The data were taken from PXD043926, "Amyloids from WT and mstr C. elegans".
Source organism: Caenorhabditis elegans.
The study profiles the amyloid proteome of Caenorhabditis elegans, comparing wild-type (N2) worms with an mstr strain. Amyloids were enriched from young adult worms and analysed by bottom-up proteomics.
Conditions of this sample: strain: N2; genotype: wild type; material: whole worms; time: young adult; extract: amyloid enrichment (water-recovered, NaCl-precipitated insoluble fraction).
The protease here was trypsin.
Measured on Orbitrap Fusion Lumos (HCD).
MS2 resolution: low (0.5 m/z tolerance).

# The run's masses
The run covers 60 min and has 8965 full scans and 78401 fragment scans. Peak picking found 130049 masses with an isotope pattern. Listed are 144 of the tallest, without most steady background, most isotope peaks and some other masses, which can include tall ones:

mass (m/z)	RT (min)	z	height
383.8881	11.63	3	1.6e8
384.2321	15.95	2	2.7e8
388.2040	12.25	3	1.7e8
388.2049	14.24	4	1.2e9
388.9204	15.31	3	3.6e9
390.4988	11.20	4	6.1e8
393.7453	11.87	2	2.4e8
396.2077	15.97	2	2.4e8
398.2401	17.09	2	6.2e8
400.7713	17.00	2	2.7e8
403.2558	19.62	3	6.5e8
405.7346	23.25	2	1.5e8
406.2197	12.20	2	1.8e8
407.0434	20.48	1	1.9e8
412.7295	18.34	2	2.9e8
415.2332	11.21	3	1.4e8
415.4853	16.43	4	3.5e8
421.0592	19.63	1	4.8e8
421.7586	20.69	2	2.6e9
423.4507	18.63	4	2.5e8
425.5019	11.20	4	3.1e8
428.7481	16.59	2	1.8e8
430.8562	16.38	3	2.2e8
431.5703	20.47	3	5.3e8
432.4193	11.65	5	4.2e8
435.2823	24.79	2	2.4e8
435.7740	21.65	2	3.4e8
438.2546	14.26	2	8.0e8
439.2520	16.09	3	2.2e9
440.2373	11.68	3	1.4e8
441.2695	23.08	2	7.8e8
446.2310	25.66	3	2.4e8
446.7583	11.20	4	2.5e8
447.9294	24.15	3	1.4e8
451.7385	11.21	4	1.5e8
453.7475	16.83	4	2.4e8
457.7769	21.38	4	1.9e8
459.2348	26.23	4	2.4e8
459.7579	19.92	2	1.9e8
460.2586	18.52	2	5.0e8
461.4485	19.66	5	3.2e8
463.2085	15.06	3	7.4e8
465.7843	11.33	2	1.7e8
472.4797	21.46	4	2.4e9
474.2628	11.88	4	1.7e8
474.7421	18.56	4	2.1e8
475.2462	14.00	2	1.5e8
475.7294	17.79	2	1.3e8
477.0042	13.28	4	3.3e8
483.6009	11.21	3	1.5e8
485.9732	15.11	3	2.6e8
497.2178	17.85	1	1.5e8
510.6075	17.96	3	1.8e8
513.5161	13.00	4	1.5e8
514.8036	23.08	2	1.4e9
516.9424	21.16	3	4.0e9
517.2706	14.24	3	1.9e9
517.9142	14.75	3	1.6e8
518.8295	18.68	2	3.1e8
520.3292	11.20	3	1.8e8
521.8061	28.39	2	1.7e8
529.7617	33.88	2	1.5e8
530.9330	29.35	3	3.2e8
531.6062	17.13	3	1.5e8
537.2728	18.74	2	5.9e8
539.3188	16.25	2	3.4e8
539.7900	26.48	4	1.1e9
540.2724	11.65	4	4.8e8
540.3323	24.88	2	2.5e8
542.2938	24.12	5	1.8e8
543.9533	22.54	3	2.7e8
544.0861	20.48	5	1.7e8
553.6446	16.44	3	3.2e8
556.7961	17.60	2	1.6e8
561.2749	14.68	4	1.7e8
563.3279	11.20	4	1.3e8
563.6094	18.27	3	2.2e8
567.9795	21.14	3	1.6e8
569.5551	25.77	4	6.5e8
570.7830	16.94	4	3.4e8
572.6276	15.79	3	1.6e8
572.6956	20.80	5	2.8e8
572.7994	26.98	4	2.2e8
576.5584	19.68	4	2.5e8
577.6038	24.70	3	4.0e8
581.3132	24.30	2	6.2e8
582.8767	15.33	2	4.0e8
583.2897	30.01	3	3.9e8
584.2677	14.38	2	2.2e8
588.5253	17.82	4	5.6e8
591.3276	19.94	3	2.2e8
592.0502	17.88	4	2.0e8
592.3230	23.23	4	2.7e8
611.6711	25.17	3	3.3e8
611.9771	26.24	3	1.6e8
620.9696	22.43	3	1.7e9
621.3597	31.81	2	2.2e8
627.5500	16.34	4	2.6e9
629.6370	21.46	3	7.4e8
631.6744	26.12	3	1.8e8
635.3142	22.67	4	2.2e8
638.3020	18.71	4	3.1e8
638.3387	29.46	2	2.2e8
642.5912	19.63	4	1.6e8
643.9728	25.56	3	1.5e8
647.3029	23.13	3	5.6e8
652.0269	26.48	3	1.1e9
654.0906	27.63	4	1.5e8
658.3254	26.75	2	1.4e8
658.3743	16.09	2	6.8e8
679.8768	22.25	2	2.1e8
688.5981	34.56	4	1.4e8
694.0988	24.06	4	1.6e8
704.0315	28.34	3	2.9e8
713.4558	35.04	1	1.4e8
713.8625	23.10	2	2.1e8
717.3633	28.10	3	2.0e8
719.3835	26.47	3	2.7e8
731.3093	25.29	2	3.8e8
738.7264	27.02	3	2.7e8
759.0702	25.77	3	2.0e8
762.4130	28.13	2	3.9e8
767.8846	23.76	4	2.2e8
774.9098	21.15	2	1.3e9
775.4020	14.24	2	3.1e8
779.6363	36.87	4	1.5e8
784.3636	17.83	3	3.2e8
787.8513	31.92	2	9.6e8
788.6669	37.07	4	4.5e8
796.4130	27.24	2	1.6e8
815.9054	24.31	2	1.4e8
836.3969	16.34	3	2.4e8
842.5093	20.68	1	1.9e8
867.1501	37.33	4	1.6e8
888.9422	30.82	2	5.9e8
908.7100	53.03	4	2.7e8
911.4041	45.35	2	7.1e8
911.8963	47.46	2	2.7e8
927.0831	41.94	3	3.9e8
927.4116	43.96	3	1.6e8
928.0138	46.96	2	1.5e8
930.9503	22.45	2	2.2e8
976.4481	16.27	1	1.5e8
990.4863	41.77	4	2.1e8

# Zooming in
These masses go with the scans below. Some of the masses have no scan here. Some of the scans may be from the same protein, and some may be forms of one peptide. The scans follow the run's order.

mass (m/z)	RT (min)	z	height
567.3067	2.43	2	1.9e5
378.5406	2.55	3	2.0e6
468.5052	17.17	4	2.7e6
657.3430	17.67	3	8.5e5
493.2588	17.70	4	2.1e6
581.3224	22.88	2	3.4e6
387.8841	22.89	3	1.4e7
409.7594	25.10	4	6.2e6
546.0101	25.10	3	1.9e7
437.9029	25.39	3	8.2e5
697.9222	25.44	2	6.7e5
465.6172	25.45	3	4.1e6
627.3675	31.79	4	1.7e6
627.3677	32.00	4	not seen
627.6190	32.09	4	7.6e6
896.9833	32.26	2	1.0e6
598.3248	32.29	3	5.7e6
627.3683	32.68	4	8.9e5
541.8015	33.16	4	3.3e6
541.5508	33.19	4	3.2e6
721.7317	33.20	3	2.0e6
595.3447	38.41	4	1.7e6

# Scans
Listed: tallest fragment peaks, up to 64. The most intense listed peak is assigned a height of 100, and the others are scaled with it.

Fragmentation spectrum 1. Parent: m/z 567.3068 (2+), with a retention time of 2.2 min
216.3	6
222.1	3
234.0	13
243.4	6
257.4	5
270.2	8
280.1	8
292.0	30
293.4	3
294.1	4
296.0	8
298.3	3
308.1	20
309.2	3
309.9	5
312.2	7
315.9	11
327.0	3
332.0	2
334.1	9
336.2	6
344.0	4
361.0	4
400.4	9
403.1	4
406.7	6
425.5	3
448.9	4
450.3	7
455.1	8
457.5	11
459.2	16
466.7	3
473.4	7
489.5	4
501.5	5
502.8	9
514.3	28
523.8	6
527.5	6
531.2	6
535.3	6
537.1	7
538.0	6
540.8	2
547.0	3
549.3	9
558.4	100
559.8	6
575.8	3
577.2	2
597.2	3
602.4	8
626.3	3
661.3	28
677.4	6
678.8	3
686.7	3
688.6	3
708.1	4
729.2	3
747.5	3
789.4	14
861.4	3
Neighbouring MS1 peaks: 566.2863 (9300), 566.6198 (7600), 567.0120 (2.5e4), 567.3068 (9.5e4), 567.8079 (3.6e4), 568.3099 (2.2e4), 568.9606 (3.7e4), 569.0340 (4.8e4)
Plausible peptides:
1. ESKKFGGPGAR: almost certain
Peak labels:
  400.4 y4
  457.5 y5
  514.3 y6
  661.3 y7
  789.4 y8
  459.2 y9++
  502.8 y10++
  473.4 b4
  677.4 b6
  602.4 b5-H2O
  558.4 p-H2O++

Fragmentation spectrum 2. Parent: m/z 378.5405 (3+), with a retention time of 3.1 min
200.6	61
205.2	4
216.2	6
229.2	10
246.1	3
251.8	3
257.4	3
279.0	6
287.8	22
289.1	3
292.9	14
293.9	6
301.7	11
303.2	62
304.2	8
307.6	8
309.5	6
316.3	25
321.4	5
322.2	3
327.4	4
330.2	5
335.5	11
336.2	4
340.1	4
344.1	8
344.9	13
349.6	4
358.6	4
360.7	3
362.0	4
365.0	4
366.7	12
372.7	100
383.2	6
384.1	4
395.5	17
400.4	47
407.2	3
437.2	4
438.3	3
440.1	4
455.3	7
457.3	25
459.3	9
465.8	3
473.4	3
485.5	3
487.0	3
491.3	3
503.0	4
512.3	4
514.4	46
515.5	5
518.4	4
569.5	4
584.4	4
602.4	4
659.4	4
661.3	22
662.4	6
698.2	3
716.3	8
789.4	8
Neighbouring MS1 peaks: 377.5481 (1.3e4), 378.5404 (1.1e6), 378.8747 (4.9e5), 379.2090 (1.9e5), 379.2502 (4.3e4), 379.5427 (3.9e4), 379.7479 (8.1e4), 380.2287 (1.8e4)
Same neutral mass as scan 1, in a different charge state. Recurring here: that scan's y4, y5, y6, y7, y8 and y9++.
Plausible peptides:
1. ESKKFGGPGAR: almost certain
Peak labels:
  246.1 y2
  303.2 y3
  400.4 y4
  200.6 y4++
  457.3 y5
  514.4 y6
  661.3 y7
  789.4 y8
  395.5 y8++
  459.3 y9++
  335.5 y10+++
  455.3 b4-H2O
  301.7 b5-H2O++
  659.4 b6-H2O
  229.2 y5++ or y2-NH3
  372.7 p-H2O+++
  515.5 y6 13C
  662.4 y7 13C

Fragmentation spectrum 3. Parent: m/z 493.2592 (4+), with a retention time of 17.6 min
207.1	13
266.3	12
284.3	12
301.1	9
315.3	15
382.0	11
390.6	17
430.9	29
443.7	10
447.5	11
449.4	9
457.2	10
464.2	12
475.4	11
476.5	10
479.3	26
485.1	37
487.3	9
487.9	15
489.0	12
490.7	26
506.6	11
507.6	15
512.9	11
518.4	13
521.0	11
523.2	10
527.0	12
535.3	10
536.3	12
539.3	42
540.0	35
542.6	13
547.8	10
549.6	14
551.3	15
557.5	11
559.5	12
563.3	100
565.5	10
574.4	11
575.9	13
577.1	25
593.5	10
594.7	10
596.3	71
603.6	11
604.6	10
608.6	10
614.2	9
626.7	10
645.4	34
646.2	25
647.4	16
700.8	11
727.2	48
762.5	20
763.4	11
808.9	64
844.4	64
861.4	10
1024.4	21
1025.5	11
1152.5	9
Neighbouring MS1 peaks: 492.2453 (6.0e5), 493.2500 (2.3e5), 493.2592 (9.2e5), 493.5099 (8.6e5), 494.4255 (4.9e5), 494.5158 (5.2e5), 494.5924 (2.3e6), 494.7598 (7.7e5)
Plausible peptides:
1. ALVAYYHKYVDEQSKR: almost certain
Peak labels:
  762.5 y6
  382.0 y6++
  861.4 y7
  1024.4 y8
  512.9 y8++
  1152.5 y9
  577.1 y9++
  645.4 y10++
  808.9 y12++
  539.3 y12+++
  844.4 y13++
  563.3 y13+++
  596.3 y14+++
  284.3 b3
  266.3 b3-H2O
  485.1 y11+++ or b12+++
  518.4 y4 or b5
  727.2 y11++ or b12++
  763.4 y6 13C
  1025.5 y8 13C

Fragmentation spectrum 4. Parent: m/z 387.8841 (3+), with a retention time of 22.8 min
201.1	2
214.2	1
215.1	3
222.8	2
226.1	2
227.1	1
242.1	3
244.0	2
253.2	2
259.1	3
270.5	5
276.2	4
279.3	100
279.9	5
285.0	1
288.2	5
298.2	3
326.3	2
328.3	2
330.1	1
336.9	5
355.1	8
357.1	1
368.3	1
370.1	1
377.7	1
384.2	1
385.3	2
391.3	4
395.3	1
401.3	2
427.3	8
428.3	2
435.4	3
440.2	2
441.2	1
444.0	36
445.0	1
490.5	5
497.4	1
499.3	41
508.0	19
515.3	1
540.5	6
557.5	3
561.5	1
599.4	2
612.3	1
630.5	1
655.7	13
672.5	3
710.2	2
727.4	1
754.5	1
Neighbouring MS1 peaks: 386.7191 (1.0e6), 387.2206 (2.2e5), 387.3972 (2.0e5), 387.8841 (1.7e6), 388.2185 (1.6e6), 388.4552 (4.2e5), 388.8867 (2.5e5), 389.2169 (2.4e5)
Plausible peptides:
1. FQDVDIRIR: almost certain
Peak labels:
  288.2 y2
  557.5 y4
  279.3 y4++
  672.5 y5
  336.9 y5++
  444.0 y7++
  508.0 y8++
  276.2 b2
  391.3 b3
  427.3 y3-NH3
  540.5 y4-NH3
  428.3 y3-NH3 13C

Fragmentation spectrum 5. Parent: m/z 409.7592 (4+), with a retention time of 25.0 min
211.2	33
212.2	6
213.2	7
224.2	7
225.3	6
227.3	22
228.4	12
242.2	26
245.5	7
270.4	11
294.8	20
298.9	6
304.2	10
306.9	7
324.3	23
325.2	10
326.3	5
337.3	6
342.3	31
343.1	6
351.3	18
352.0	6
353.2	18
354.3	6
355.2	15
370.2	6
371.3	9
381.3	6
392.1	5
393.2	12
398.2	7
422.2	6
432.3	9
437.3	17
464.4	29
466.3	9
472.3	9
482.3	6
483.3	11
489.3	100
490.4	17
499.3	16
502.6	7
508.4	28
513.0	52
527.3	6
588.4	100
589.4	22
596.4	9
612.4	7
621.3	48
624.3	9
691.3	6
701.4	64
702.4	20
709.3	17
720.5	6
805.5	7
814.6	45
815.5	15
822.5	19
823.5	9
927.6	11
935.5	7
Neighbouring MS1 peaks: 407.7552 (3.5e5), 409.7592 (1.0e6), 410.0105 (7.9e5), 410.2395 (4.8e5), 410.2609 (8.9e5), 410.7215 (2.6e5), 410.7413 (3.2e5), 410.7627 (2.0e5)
Plausible peptides:
1. IKLQEPLLLVGKER: almost certain
Peak labels:
  304.2 y2
  432.3 y3
  489.3 y4
  588.4 y5
  294.8 y5++
  701.4 y6
  351.3 y6++
  814.6 y7
  927.6 y8
  464.4 y8++
  513.0 y9++
  342.3 y9+++
  508.4 y13+++
  242.2 b2
  483.3 b4
  612.4 b5
  306.9 b5++
  822.5 b7
  472.3 y4-NH3
  224.2 b2-H2O
  337.3 b3-H2O
  466.3 b4-NH3
  805.5 b7-NH3
  355.2 b3 or b6++
  490.4 y4 13C
  589.4 y5 13C
  702.4 y6 13C
  815.5 y7 13C
  823.5 b7 13C

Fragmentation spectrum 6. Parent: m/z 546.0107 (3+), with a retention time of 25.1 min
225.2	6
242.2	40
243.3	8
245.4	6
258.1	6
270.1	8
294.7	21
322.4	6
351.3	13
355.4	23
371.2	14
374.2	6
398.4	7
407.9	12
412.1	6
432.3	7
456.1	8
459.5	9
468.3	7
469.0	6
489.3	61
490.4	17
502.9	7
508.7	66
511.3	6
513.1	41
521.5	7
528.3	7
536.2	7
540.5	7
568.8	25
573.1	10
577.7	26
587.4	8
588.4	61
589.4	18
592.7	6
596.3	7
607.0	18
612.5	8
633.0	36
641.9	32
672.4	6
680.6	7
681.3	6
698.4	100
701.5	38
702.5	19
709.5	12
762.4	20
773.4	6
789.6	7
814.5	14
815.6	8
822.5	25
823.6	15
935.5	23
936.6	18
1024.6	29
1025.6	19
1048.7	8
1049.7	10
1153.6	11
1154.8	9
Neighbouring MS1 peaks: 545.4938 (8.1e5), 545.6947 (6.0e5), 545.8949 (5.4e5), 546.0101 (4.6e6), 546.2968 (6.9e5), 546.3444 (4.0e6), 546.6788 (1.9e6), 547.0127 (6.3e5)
The same neutral mass as scan 5, at another charge and at about the same time. Shared peaks include scan 5's y4, y5, y5++, y6, y6++, y7, y9++ and y13+++.
Plausible peptides:
1. IKLQEPLLLVGKER: almost certain
Peak labels:
  432.3 y3
  489.3 y4
  588.4 y5
  294.7 y5++
  701.5 y6
  351.3 y6++
  814.5 y7
  407.9 y7++
  1024.6 y9
  513.1 y9++
  1153.6 y10
  577.7 y10++
  698.4 y12++
  762.4 y13++
  508.7 y13+++
  242.2 b2
  612.5 b5
  709.5 b6
  822.5 b7
  935.5 b8
  468.3 b8++
  1048.7 b9
  225.2 b2-NH3
  459.5 b8-H2O++
  355.4 b6++ or b3
  490.4 y4 13C
  589.4 y5 13C
  702.5 y6 13C
  815.6 y7 13C
  823.6 b7 13C
  1025.6 y9 13C
  1154.8 y10 13C

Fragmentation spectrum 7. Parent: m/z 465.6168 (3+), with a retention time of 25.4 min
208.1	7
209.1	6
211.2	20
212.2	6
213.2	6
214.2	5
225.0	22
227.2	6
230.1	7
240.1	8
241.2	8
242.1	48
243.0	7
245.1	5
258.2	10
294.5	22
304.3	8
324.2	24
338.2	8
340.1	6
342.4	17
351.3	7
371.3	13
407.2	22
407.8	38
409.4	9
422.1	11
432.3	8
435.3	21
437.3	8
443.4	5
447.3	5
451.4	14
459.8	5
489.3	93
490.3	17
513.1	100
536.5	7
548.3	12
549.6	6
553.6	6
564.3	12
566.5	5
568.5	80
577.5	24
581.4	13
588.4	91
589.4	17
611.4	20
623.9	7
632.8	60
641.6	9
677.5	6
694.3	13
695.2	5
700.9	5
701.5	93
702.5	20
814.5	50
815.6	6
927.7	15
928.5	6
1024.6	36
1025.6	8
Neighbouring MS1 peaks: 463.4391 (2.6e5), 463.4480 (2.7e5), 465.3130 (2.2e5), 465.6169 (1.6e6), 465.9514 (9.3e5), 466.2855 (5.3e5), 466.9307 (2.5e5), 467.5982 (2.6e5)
Compared with scan 5, this peptide measures about 241.18 Da lighter. Recurring here: that scan's y3, y4, y5, y6, y6++, y7, y8 and y9++. Shifted by that mass: that scan's b4 to 242.1 (b2 here), b5 to 371.3 (b3 here), b7 to 581.4 (b5 here).
Plausible peptides:
1. LQEPLLLVGKER: almost certain
Peak labels:
  432.3 y3
  489.3 y4
  588.4 y5
  701.5 y6
  351.3 y6++
  814.5 y7
  407.8 y7++
  927.7 y8
  1024.6 y9
  513.1 y9++
  577.5 y10++
  641.6 y11++
  242.1 b2
  371.3 b3
  581.4 b5
  694.3 b6
  568.5 y10-H2O++
  564.3 b5-NH3
  342.4 y6-H2O++ or y9+++
  490.3 y4 13C
  589.4 y5 13C
  695.2 b6 13C
  702.5 y6 13C
  815.6 y7 13C
  928.5 y8 13C
  1025.6 y9 13C

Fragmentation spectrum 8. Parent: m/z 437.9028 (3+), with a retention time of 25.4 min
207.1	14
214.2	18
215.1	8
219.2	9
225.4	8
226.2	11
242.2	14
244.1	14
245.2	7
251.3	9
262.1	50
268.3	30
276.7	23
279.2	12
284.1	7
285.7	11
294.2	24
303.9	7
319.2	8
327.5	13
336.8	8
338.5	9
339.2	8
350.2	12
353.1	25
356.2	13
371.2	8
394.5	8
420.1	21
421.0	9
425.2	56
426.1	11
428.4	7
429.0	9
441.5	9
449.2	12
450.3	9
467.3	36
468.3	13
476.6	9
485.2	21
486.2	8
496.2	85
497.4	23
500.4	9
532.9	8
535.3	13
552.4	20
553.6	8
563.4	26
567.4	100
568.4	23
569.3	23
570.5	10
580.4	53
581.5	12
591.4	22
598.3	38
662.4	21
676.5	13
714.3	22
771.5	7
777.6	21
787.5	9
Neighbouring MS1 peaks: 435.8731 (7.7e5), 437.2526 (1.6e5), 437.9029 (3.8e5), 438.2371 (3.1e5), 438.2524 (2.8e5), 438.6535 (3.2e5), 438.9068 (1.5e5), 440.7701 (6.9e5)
Plausible peptides:
1. ELKNIFAAYDK: almost certain
Peak labels:
  262.1 y2
  425.2 y3
  496.2 y4
  567.4 y5
  284.1 y5++
  714.3 y6
  535.3 y9++
  371.2 b3
  485.2 b4
  598.3 b5
  244.1 y2-H2O
  353.1 b3-H2O
  467.3 b4-H2O
  580.4 b5-H2O
  426.1 y3 13C
  468.3 b4-H2O 13C
  486.2 b4 13C
  497.4 y4 13C
  568.4 y5 13C
  581.5 b5-H2O 13C

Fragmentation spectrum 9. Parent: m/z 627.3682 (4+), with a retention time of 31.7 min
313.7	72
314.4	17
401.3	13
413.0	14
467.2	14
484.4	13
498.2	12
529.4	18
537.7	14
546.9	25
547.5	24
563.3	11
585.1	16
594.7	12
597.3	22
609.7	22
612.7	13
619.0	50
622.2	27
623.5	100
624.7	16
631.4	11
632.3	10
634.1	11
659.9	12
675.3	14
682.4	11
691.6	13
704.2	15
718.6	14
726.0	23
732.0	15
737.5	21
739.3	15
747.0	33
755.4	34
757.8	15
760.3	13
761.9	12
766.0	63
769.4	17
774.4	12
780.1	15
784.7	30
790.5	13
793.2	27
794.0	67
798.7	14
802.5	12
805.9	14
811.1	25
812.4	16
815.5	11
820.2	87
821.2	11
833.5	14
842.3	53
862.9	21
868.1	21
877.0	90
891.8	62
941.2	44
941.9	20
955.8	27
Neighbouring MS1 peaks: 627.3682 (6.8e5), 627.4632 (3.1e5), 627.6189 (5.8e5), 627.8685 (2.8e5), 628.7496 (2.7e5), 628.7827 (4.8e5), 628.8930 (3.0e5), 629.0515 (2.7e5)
Plausible peptides:
1. KGQGLIKVN[+0.9840]GRPLEFLEPQILR: highly likely
Peak labels:
  401.3 y3
  529.4 y4
  755.4 y6
  842.3 y14++
  891.8 y15++
  597.3 b6
  820.2 b15++
  877.0 b16++
  941.2 b17++
  313.7 y5++ or b3

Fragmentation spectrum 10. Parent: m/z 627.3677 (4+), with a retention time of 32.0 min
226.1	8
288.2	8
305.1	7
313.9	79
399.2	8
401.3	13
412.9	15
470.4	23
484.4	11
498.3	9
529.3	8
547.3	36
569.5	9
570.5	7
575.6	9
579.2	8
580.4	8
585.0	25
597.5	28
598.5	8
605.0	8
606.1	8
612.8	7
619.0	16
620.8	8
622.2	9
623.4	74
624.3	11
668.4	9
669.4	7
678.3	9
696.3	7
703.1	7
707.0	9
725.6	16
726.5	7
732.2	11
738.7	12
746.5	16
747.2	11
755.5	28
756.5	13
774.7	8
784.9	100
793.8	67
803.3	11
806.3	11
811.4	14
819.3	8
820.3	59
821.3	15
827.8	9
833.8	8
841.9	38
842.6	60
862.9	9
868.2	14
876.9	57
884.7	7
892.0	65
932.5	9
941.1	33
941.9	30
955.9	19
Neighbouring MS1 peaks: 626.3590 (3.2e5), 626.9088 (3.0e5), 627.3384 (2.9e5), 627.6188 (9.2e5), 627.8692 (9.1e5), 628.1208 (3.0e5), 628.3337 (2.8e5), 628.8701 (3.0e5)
The same precursor as scan 9 and at about the same time. The peaks in common include that scan's b15++, b16++, b17++, y3, y4, y6, y14++ and y15++.
Plausible peptides:
1. KGQGLIKVN[+0.9840]GRPLEFLEPQILR: more likely than not
Peak labels:
  288.2 y2
  401.3 y3
  529.3 y4
  313.9 y5++
  755.5 y6
  678.3 y11++
  784.9 y13++
  841.9 y14++
  892.0 y15++
  955.9 y16++
  774.7 y20+++
  793.8 y21+++
  484.4 b5
  597.5 b6
  725.6 b7
  412.9 b8++
  470.4 b9++
  746.5 b14++
  820.3 b15++
  547.3 b15+++
  876.9 b16++
  585.0 b16+++
  941.1 b17++
  580.4 b6-NH3
  569.5 a6
  598.5 b6 13C
  726.5 b7 13C
  756.5 y6 13C

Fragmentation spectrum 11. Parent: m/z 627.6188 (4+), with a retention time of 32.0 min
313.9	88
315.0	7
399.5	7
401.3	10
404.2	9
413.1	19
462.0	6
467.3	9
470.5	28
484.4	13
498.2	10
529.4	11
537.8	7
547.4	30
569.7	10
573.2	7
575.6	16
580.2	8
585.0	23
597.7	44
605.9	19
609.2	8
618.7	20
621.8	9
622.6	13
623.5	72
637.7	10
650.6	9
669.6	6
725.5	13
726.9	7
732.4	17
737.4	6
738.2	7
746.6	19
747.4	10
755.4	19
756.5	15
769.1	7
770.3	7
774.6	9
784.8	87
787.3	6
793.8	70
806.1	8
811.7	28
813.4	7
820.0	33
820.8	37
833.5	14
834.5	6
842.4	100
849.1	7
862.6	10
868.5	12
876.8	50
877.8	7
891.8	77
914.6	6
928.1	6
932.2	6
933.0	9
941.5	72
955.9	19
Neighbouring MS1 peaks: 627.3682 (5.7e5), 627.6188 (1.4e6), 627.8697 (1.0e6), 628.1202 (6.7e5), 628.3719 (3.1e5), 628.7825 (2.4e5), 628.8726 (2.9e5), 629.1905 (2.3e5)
Plausible peptides:
1. KGQGLIKVN[+0.9840]GRPLEFLEPQILR as its M+1 isotope: highly likely
Peak labels:
  401.3 y3
  529.4 y4
  755.4 y6
  868.5 y7
  784.8 y13++
  842.4 y14++
  891.8 y15++
  955.9 y16++
  774.6 y20+++
  793.8 y21+++
  484.4 b5
  725.5 b7
  413.1 b8++
  470.5 b9++
  746.6 b14++
  820.0 b15++
  876.8 b16++
  585.0 b16+++
  941.5 b17++
  467.3 b5-NH3
  313.9 y5++ or b3

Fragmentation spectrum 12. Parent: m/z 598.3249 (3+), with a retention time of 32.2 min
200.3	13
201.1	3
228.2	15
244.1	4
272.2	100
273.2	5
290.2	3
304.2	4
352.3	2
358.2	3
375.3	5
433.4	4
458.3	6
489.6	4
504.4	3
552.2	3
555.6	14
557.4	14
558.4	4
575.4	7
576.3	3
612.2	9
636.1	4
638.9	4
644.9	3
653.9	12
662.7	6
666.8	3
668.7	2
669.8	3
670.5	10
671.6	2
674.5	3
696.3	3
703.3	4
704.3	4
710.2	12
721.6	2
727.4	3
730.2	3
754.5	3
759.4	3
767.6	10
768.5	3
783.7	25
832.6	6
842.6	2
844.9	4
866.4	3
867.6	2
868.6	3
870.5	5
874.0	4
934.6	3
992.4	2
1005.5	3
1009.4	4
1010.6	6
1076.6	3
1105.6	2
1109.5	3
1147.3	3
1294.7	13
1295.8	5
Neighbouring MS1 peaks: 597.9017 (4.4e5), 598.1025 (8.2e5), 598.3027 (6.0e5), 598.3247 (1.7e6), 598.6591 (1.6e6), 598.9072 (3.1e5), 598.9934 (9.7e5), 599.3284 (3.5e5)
Plausible peptides:
1. NIFAAYDKSLLVADPR: almost certain
Peak labels:
  272.2 y2
  458.3 y4
  557.4 y5
  670.5 y6
  870.5 y8
  638.9 y11++
  674.5 y12++
  710.2 y13++
  228.2 b2
  375.3 b3
  1010.6 b9
  200.3 a2
  783.7 y7 or y14++
  558.4 y5 13C
  671.6 y6 13C

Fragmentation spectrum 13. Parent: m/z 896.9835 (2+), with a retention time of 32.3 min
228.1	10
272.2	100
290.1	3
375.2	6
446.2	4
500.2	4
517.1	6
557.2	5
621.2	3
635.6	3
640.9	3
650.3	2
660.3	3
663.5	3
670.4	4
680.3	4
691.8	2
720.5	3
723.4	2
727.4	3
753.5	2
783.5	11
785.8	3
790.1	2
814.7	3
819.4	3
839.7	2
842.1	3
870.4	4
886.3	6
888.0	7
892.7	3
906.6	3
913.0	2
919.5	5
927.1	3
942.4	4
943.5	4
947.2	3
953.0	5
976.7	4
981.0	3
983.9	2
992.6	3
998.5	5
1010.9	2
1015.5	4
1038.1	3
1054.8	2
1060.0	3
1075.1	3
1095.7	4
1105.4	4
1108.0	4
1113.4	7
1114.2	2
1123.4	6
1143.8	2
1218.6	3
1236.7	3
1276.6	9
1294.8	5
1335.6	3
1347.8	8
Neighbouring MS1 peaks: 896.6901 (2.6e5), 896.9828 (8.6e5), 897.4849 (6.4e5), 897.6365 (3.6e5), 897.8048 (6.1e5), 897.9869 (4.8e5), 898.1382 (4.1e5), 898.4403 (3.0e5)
The same neutral mass as scan 12, at another charge and at about the same time. The peaks in common include scan 12's b2, b3, y2, y5, y6 and y8.
Plausible peptides:
1. NIFAAYDKSLLVADPR: almost certain
Peak labels:
  272.2 y2
  557.2 y5
  670.4 y6
  783.5 y7
  870.4 y8
  998.5 y9
  1113.4 y10
  1276.6 y11
  1347.8 y12
  228.1 b2
  375.2 b3
  446.2 b4
  517.1 b5
  680.3 b6
  1123.4 b10
  1236.7 b11
  1335.6 b12
  500.2 b5-NH3
  1105.4 b10-H2O
  1218.6 b11-H2O

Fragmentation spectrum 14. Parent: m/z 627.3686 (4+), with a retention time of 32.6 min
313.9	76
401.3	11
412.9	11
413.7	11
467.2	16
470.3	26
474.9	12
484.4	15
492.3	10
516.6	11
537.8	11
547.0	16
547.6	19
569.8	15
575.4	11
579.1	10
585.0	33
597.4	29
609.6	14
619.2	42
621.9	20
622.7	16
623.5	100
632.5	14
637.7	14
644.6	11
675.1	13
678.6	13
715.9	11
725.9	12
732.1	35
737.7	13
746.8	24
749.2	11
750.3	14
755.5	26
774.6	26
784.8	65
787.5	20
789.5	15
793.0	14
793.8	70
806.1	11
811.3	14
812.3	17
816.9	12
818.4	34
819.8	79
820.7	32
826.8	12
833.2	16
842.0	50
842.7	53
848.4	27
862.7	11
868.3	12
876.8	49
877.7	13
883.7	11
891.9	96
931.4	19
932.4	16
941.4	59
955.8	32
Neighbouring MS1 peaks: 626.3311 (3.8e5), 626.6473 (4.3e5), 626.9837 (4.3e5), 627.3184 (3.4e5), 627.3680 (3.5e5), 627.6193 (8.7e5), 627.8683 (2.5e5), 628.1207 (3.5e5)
Same precursor as scan 9. Recurring here: scan 9's b6, b15++, b16++, b17++, y3, y6, y14++ and y15++.
Plausible peptides:
1. KGQGLIKVN[+0.9840]GRPLEFLEPQILR: highly likely
Peak labels:
  401.3 y3
  755.5 y6
  784.8 y13++
  842.0 y14++
  891.9 y15++
  955.8 y16++
  732.1 y19+++
  793.8 y21+++
  484.4 b5
  597.4 b6
  412.9 b8++
  470.3 b9++
  746.8 b14++
  819.8 b15++
  876.8 b16++
  585.0 b16+++
  941.4 b17++

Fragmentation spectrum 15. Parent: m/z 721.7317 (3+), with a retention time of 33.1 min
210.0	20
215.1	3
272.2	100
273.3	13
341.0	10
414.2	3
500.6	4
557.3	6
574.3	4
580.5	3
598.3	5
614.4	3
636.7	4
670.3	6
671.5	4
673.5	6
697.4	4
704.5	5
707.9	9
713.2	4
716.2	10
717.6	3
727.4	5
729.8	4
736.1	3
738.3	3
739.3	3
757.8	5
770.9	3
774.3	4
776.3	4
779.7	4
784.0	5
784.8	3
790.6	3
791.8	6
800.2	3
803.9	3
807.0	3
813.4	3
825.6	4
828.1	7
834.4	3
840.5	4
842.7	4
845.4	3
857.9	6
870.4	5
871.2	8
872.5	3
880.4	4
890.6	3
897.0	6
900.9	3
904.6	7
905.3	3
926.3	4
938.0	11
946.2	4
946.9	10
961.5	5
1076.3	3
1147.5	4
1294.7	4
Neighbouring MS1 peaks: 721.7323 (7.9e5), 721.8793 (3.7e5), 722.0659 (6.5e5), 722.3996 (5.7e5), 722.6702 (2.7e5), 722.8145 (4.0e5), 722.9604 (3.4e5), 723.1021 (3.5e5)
Compared with scan 12, this peptide measures about 370.22 Da heavier. Recurring here: that scan's y2 and y6. Shifted by that mass: that scan's b2 to 598.3 (b5 here).
Plausible peptides:
1. ELKNIFAAYDKSLLVADPR: highly likely
Peak labels:
  272.2 y2
  670.3 y6
  897.0 y16++
  598.3 b5
  946.9 b17++
  727.4 b6-H2O
  215.1 a2
  938.0 b17-NH3++ or b17-H2O++

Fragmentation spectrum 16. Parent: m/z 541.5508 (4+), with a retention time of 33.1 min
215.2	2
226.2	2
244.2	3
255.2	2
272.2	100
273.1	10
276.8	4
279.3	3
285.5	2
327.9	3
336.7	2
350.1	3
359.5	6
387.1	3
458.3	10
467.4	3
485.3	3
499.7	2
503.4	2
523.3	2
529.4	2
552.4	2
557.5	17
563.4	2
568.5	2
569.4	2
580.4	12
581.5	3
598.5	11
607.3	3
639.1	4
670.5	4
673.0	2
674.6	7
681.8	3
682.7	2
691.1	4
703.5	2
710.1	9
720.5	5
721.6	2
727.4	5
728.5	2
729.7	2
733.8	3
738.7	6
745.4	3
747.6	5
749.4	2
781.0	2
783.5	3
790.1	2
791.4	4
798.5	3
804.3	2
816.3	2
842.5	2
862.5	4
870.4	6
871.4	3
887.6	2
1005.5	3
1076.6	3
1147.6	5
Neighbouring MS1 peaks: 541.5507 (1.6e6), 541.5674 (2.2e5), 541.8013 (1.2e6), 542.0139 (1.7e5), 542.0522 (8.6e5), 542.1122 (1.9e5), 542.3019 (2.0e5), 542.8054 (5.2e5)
The same neutral mass as scan 15, in a different charge state and at about the same time. Shared peaks include that scan's b5, y2 and y6.
Plausible peptides:
1. ELKNIFAAYDKSLLVADPR: almost certain
Peak labels:
  272.2 y2
  458.3 y4
  670.5 y6
  674.6 y12++
  710.1 y13++
  485.3 b4
  598.5 b5
  745.4 b6
  691.1 b12++
  747.6 b13++
  467.4 b4-H2O
  580.4 b5-H2O
  727.4 b6-H2O
  798.5 b7-H2O
  1147.6 b10-H2O
  215.2 a2
  557.5 y10++ or y5
  581.5 b5-H2O 13C
  728.5 b6-H2O 13C

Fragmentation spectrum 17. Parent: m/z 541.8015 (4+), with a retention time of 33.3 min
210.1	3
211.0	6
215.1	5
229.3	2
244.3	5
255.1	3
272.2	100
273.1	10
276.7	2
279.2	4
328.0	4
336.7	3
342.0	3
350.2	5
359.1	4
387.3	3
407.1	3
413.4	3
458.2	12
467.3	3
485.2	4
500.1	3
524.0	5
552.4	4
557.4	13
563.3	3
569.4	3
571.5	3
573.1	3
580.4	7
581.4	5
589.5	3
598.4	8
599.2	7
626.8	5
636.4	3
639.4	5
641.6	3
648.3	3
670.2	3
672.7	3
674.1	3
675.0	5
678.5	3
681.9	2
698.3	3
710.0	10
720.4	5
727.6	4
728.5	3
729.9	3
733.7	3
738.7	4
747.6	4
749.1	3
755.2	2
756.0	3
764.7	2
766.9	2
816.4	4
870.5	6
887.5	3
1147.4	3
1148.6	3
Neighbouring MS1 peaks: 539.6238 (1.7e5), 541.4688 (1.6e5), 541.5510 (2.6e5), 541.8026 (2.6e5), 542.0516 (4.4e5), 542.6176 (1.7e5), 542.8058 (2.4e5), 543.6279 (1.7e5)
Plausible peptides:
1. ELKNIFAAYDKSLLVADPR as its M+1 isotope: almost certain
Peak labels:
  272.2 y2
  387.3 y3
  458.2 y4
  710.0 y13++
  485.2 b4
  598.4 b5
  816.4 b7
  887.5 b8
  255.1 y2-NH3
  467.3 b4-H2O
  580.4 b5-H2O
  557.4 y10++ or y5

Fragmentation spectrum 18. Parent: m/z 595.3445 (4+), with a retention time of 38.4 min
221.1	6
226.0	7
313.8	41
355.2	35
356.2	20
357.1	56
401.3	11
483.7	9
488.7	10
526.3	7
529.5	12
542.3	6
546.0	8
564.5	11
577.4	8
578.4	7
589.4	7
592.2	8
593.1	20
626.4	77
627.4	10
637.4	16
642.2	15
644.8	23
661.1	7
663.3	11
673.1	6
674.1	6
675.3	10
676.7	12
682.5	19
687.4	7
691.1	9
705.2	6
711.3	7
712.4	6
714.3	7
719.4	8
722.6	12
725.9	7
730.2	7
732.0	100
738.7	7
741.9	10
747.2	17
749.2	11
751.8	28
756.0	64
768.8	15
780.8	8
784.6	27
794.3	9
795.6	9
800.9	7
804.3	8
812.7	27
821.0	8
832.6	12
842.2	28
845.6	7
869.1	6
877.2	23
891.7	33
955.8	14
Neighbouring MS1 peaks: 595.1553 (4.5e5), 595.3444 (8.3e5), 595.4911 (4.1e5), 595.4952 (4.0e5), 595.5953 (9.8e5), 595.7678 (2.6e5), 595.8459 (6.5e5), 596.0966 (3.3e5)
Relative to scan 9, this peptide measures about 128.09 Da lighter. The peaks in common include that scan's y3, y4, y14++ and y15++. Shifted by that mass, divided by the ion's charge: scan 9's b16++ to 812.7 (b15++ here), b17++ to 877.2 (b16++ here).
Plausible peptides:
1. GQGLIKVN[+0.9840]GRPLEFLEPQILR: highly likely
Peak labels:
  401.3 y3
  529.5 y4
  626.4 y5
  313.8 y5++
  784.6 y13++
  842.2 y14++
  891.7 y15++
  955.8 y16++
  675.3 y17+++
  732.0 y19+++
  682.5 b13++
  812.7 b15++
  877.2 b16++
  226.0 b3-NH3
  756.0 y12++ or b14++
  627.4 y5 13C

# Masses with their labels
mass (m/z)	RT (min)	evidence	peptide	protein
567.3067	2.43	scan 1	ESKKFGGPGAR	rps-16
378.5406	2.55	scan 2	ESKKFGGPGAR	rps-16
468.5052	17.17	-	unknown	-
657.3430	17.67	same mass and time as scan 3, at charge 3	ALVAYYHKYVDEQSKR	rps-16
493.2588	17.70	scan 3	ALVAYYHKYVDEQSKR	rps-16
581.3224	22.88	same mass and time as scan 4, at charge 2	FQDVDIRIR	rps-16
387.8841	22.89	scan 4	FQDVDIRIR	rps-16
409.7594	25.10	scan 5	IKLQEPLLLVGKER	rps-16
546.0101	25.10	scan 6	IKLQEPLLLVGKER	rps-16
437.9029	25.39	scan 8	ELKNIFAAYDK	rps-16
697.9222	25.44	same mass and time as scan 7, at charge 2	LQEPLLLVGKER	rps-16
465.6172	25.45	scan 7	LQEPLLLVGKER	rps-16
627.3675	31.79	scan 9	KGQGLIKVN[+0.9840]GRPLEFLEPQILR	rps-16
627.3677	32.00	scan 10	KGQGLIKVN[+0.9840]GRPLEFLEPQILR (uncertain)	rps-16, if the peptide is right
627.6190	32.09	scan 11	KGQGLIKVN[+0.9840]GRPLEFLEPQILR as its M+1 isotope	rps-16
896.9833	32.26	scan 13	NIFAAYDKSLLVADPR	rps-16
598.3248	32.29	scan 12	NIFAAYDKSLLVADPR	rps-16
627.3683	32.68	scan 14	KGQGLIKVN[+0.9840]GRPLEFLEPQILR	rps-16
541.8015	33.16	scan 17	ELKNIFAAYDKSLLVADPR as its M+1 isotope	rps-16
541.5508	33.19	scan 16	ELKNIFAAYDKSLLVADPR	rps-16
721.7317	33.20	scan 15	ELKNIFAAYDKSLLVADPR	rps-16
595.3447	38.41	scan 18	GQGLIKVN[+0.9840]GRPLEFLEPQILR	rps-16

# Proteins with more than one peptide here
- Scans 1, 2, 3, 4, 5, 6, 7, 8, 9, 11, 12, 13, 14, 15, 16, 17 and 18: 10 peptides of Small ribosomal subunit protein uS9 (rps-16, Q22054). These scans cover residues 25-69, 89-123 and 126-136 of its 144 residues. Scan 10 may belong here too.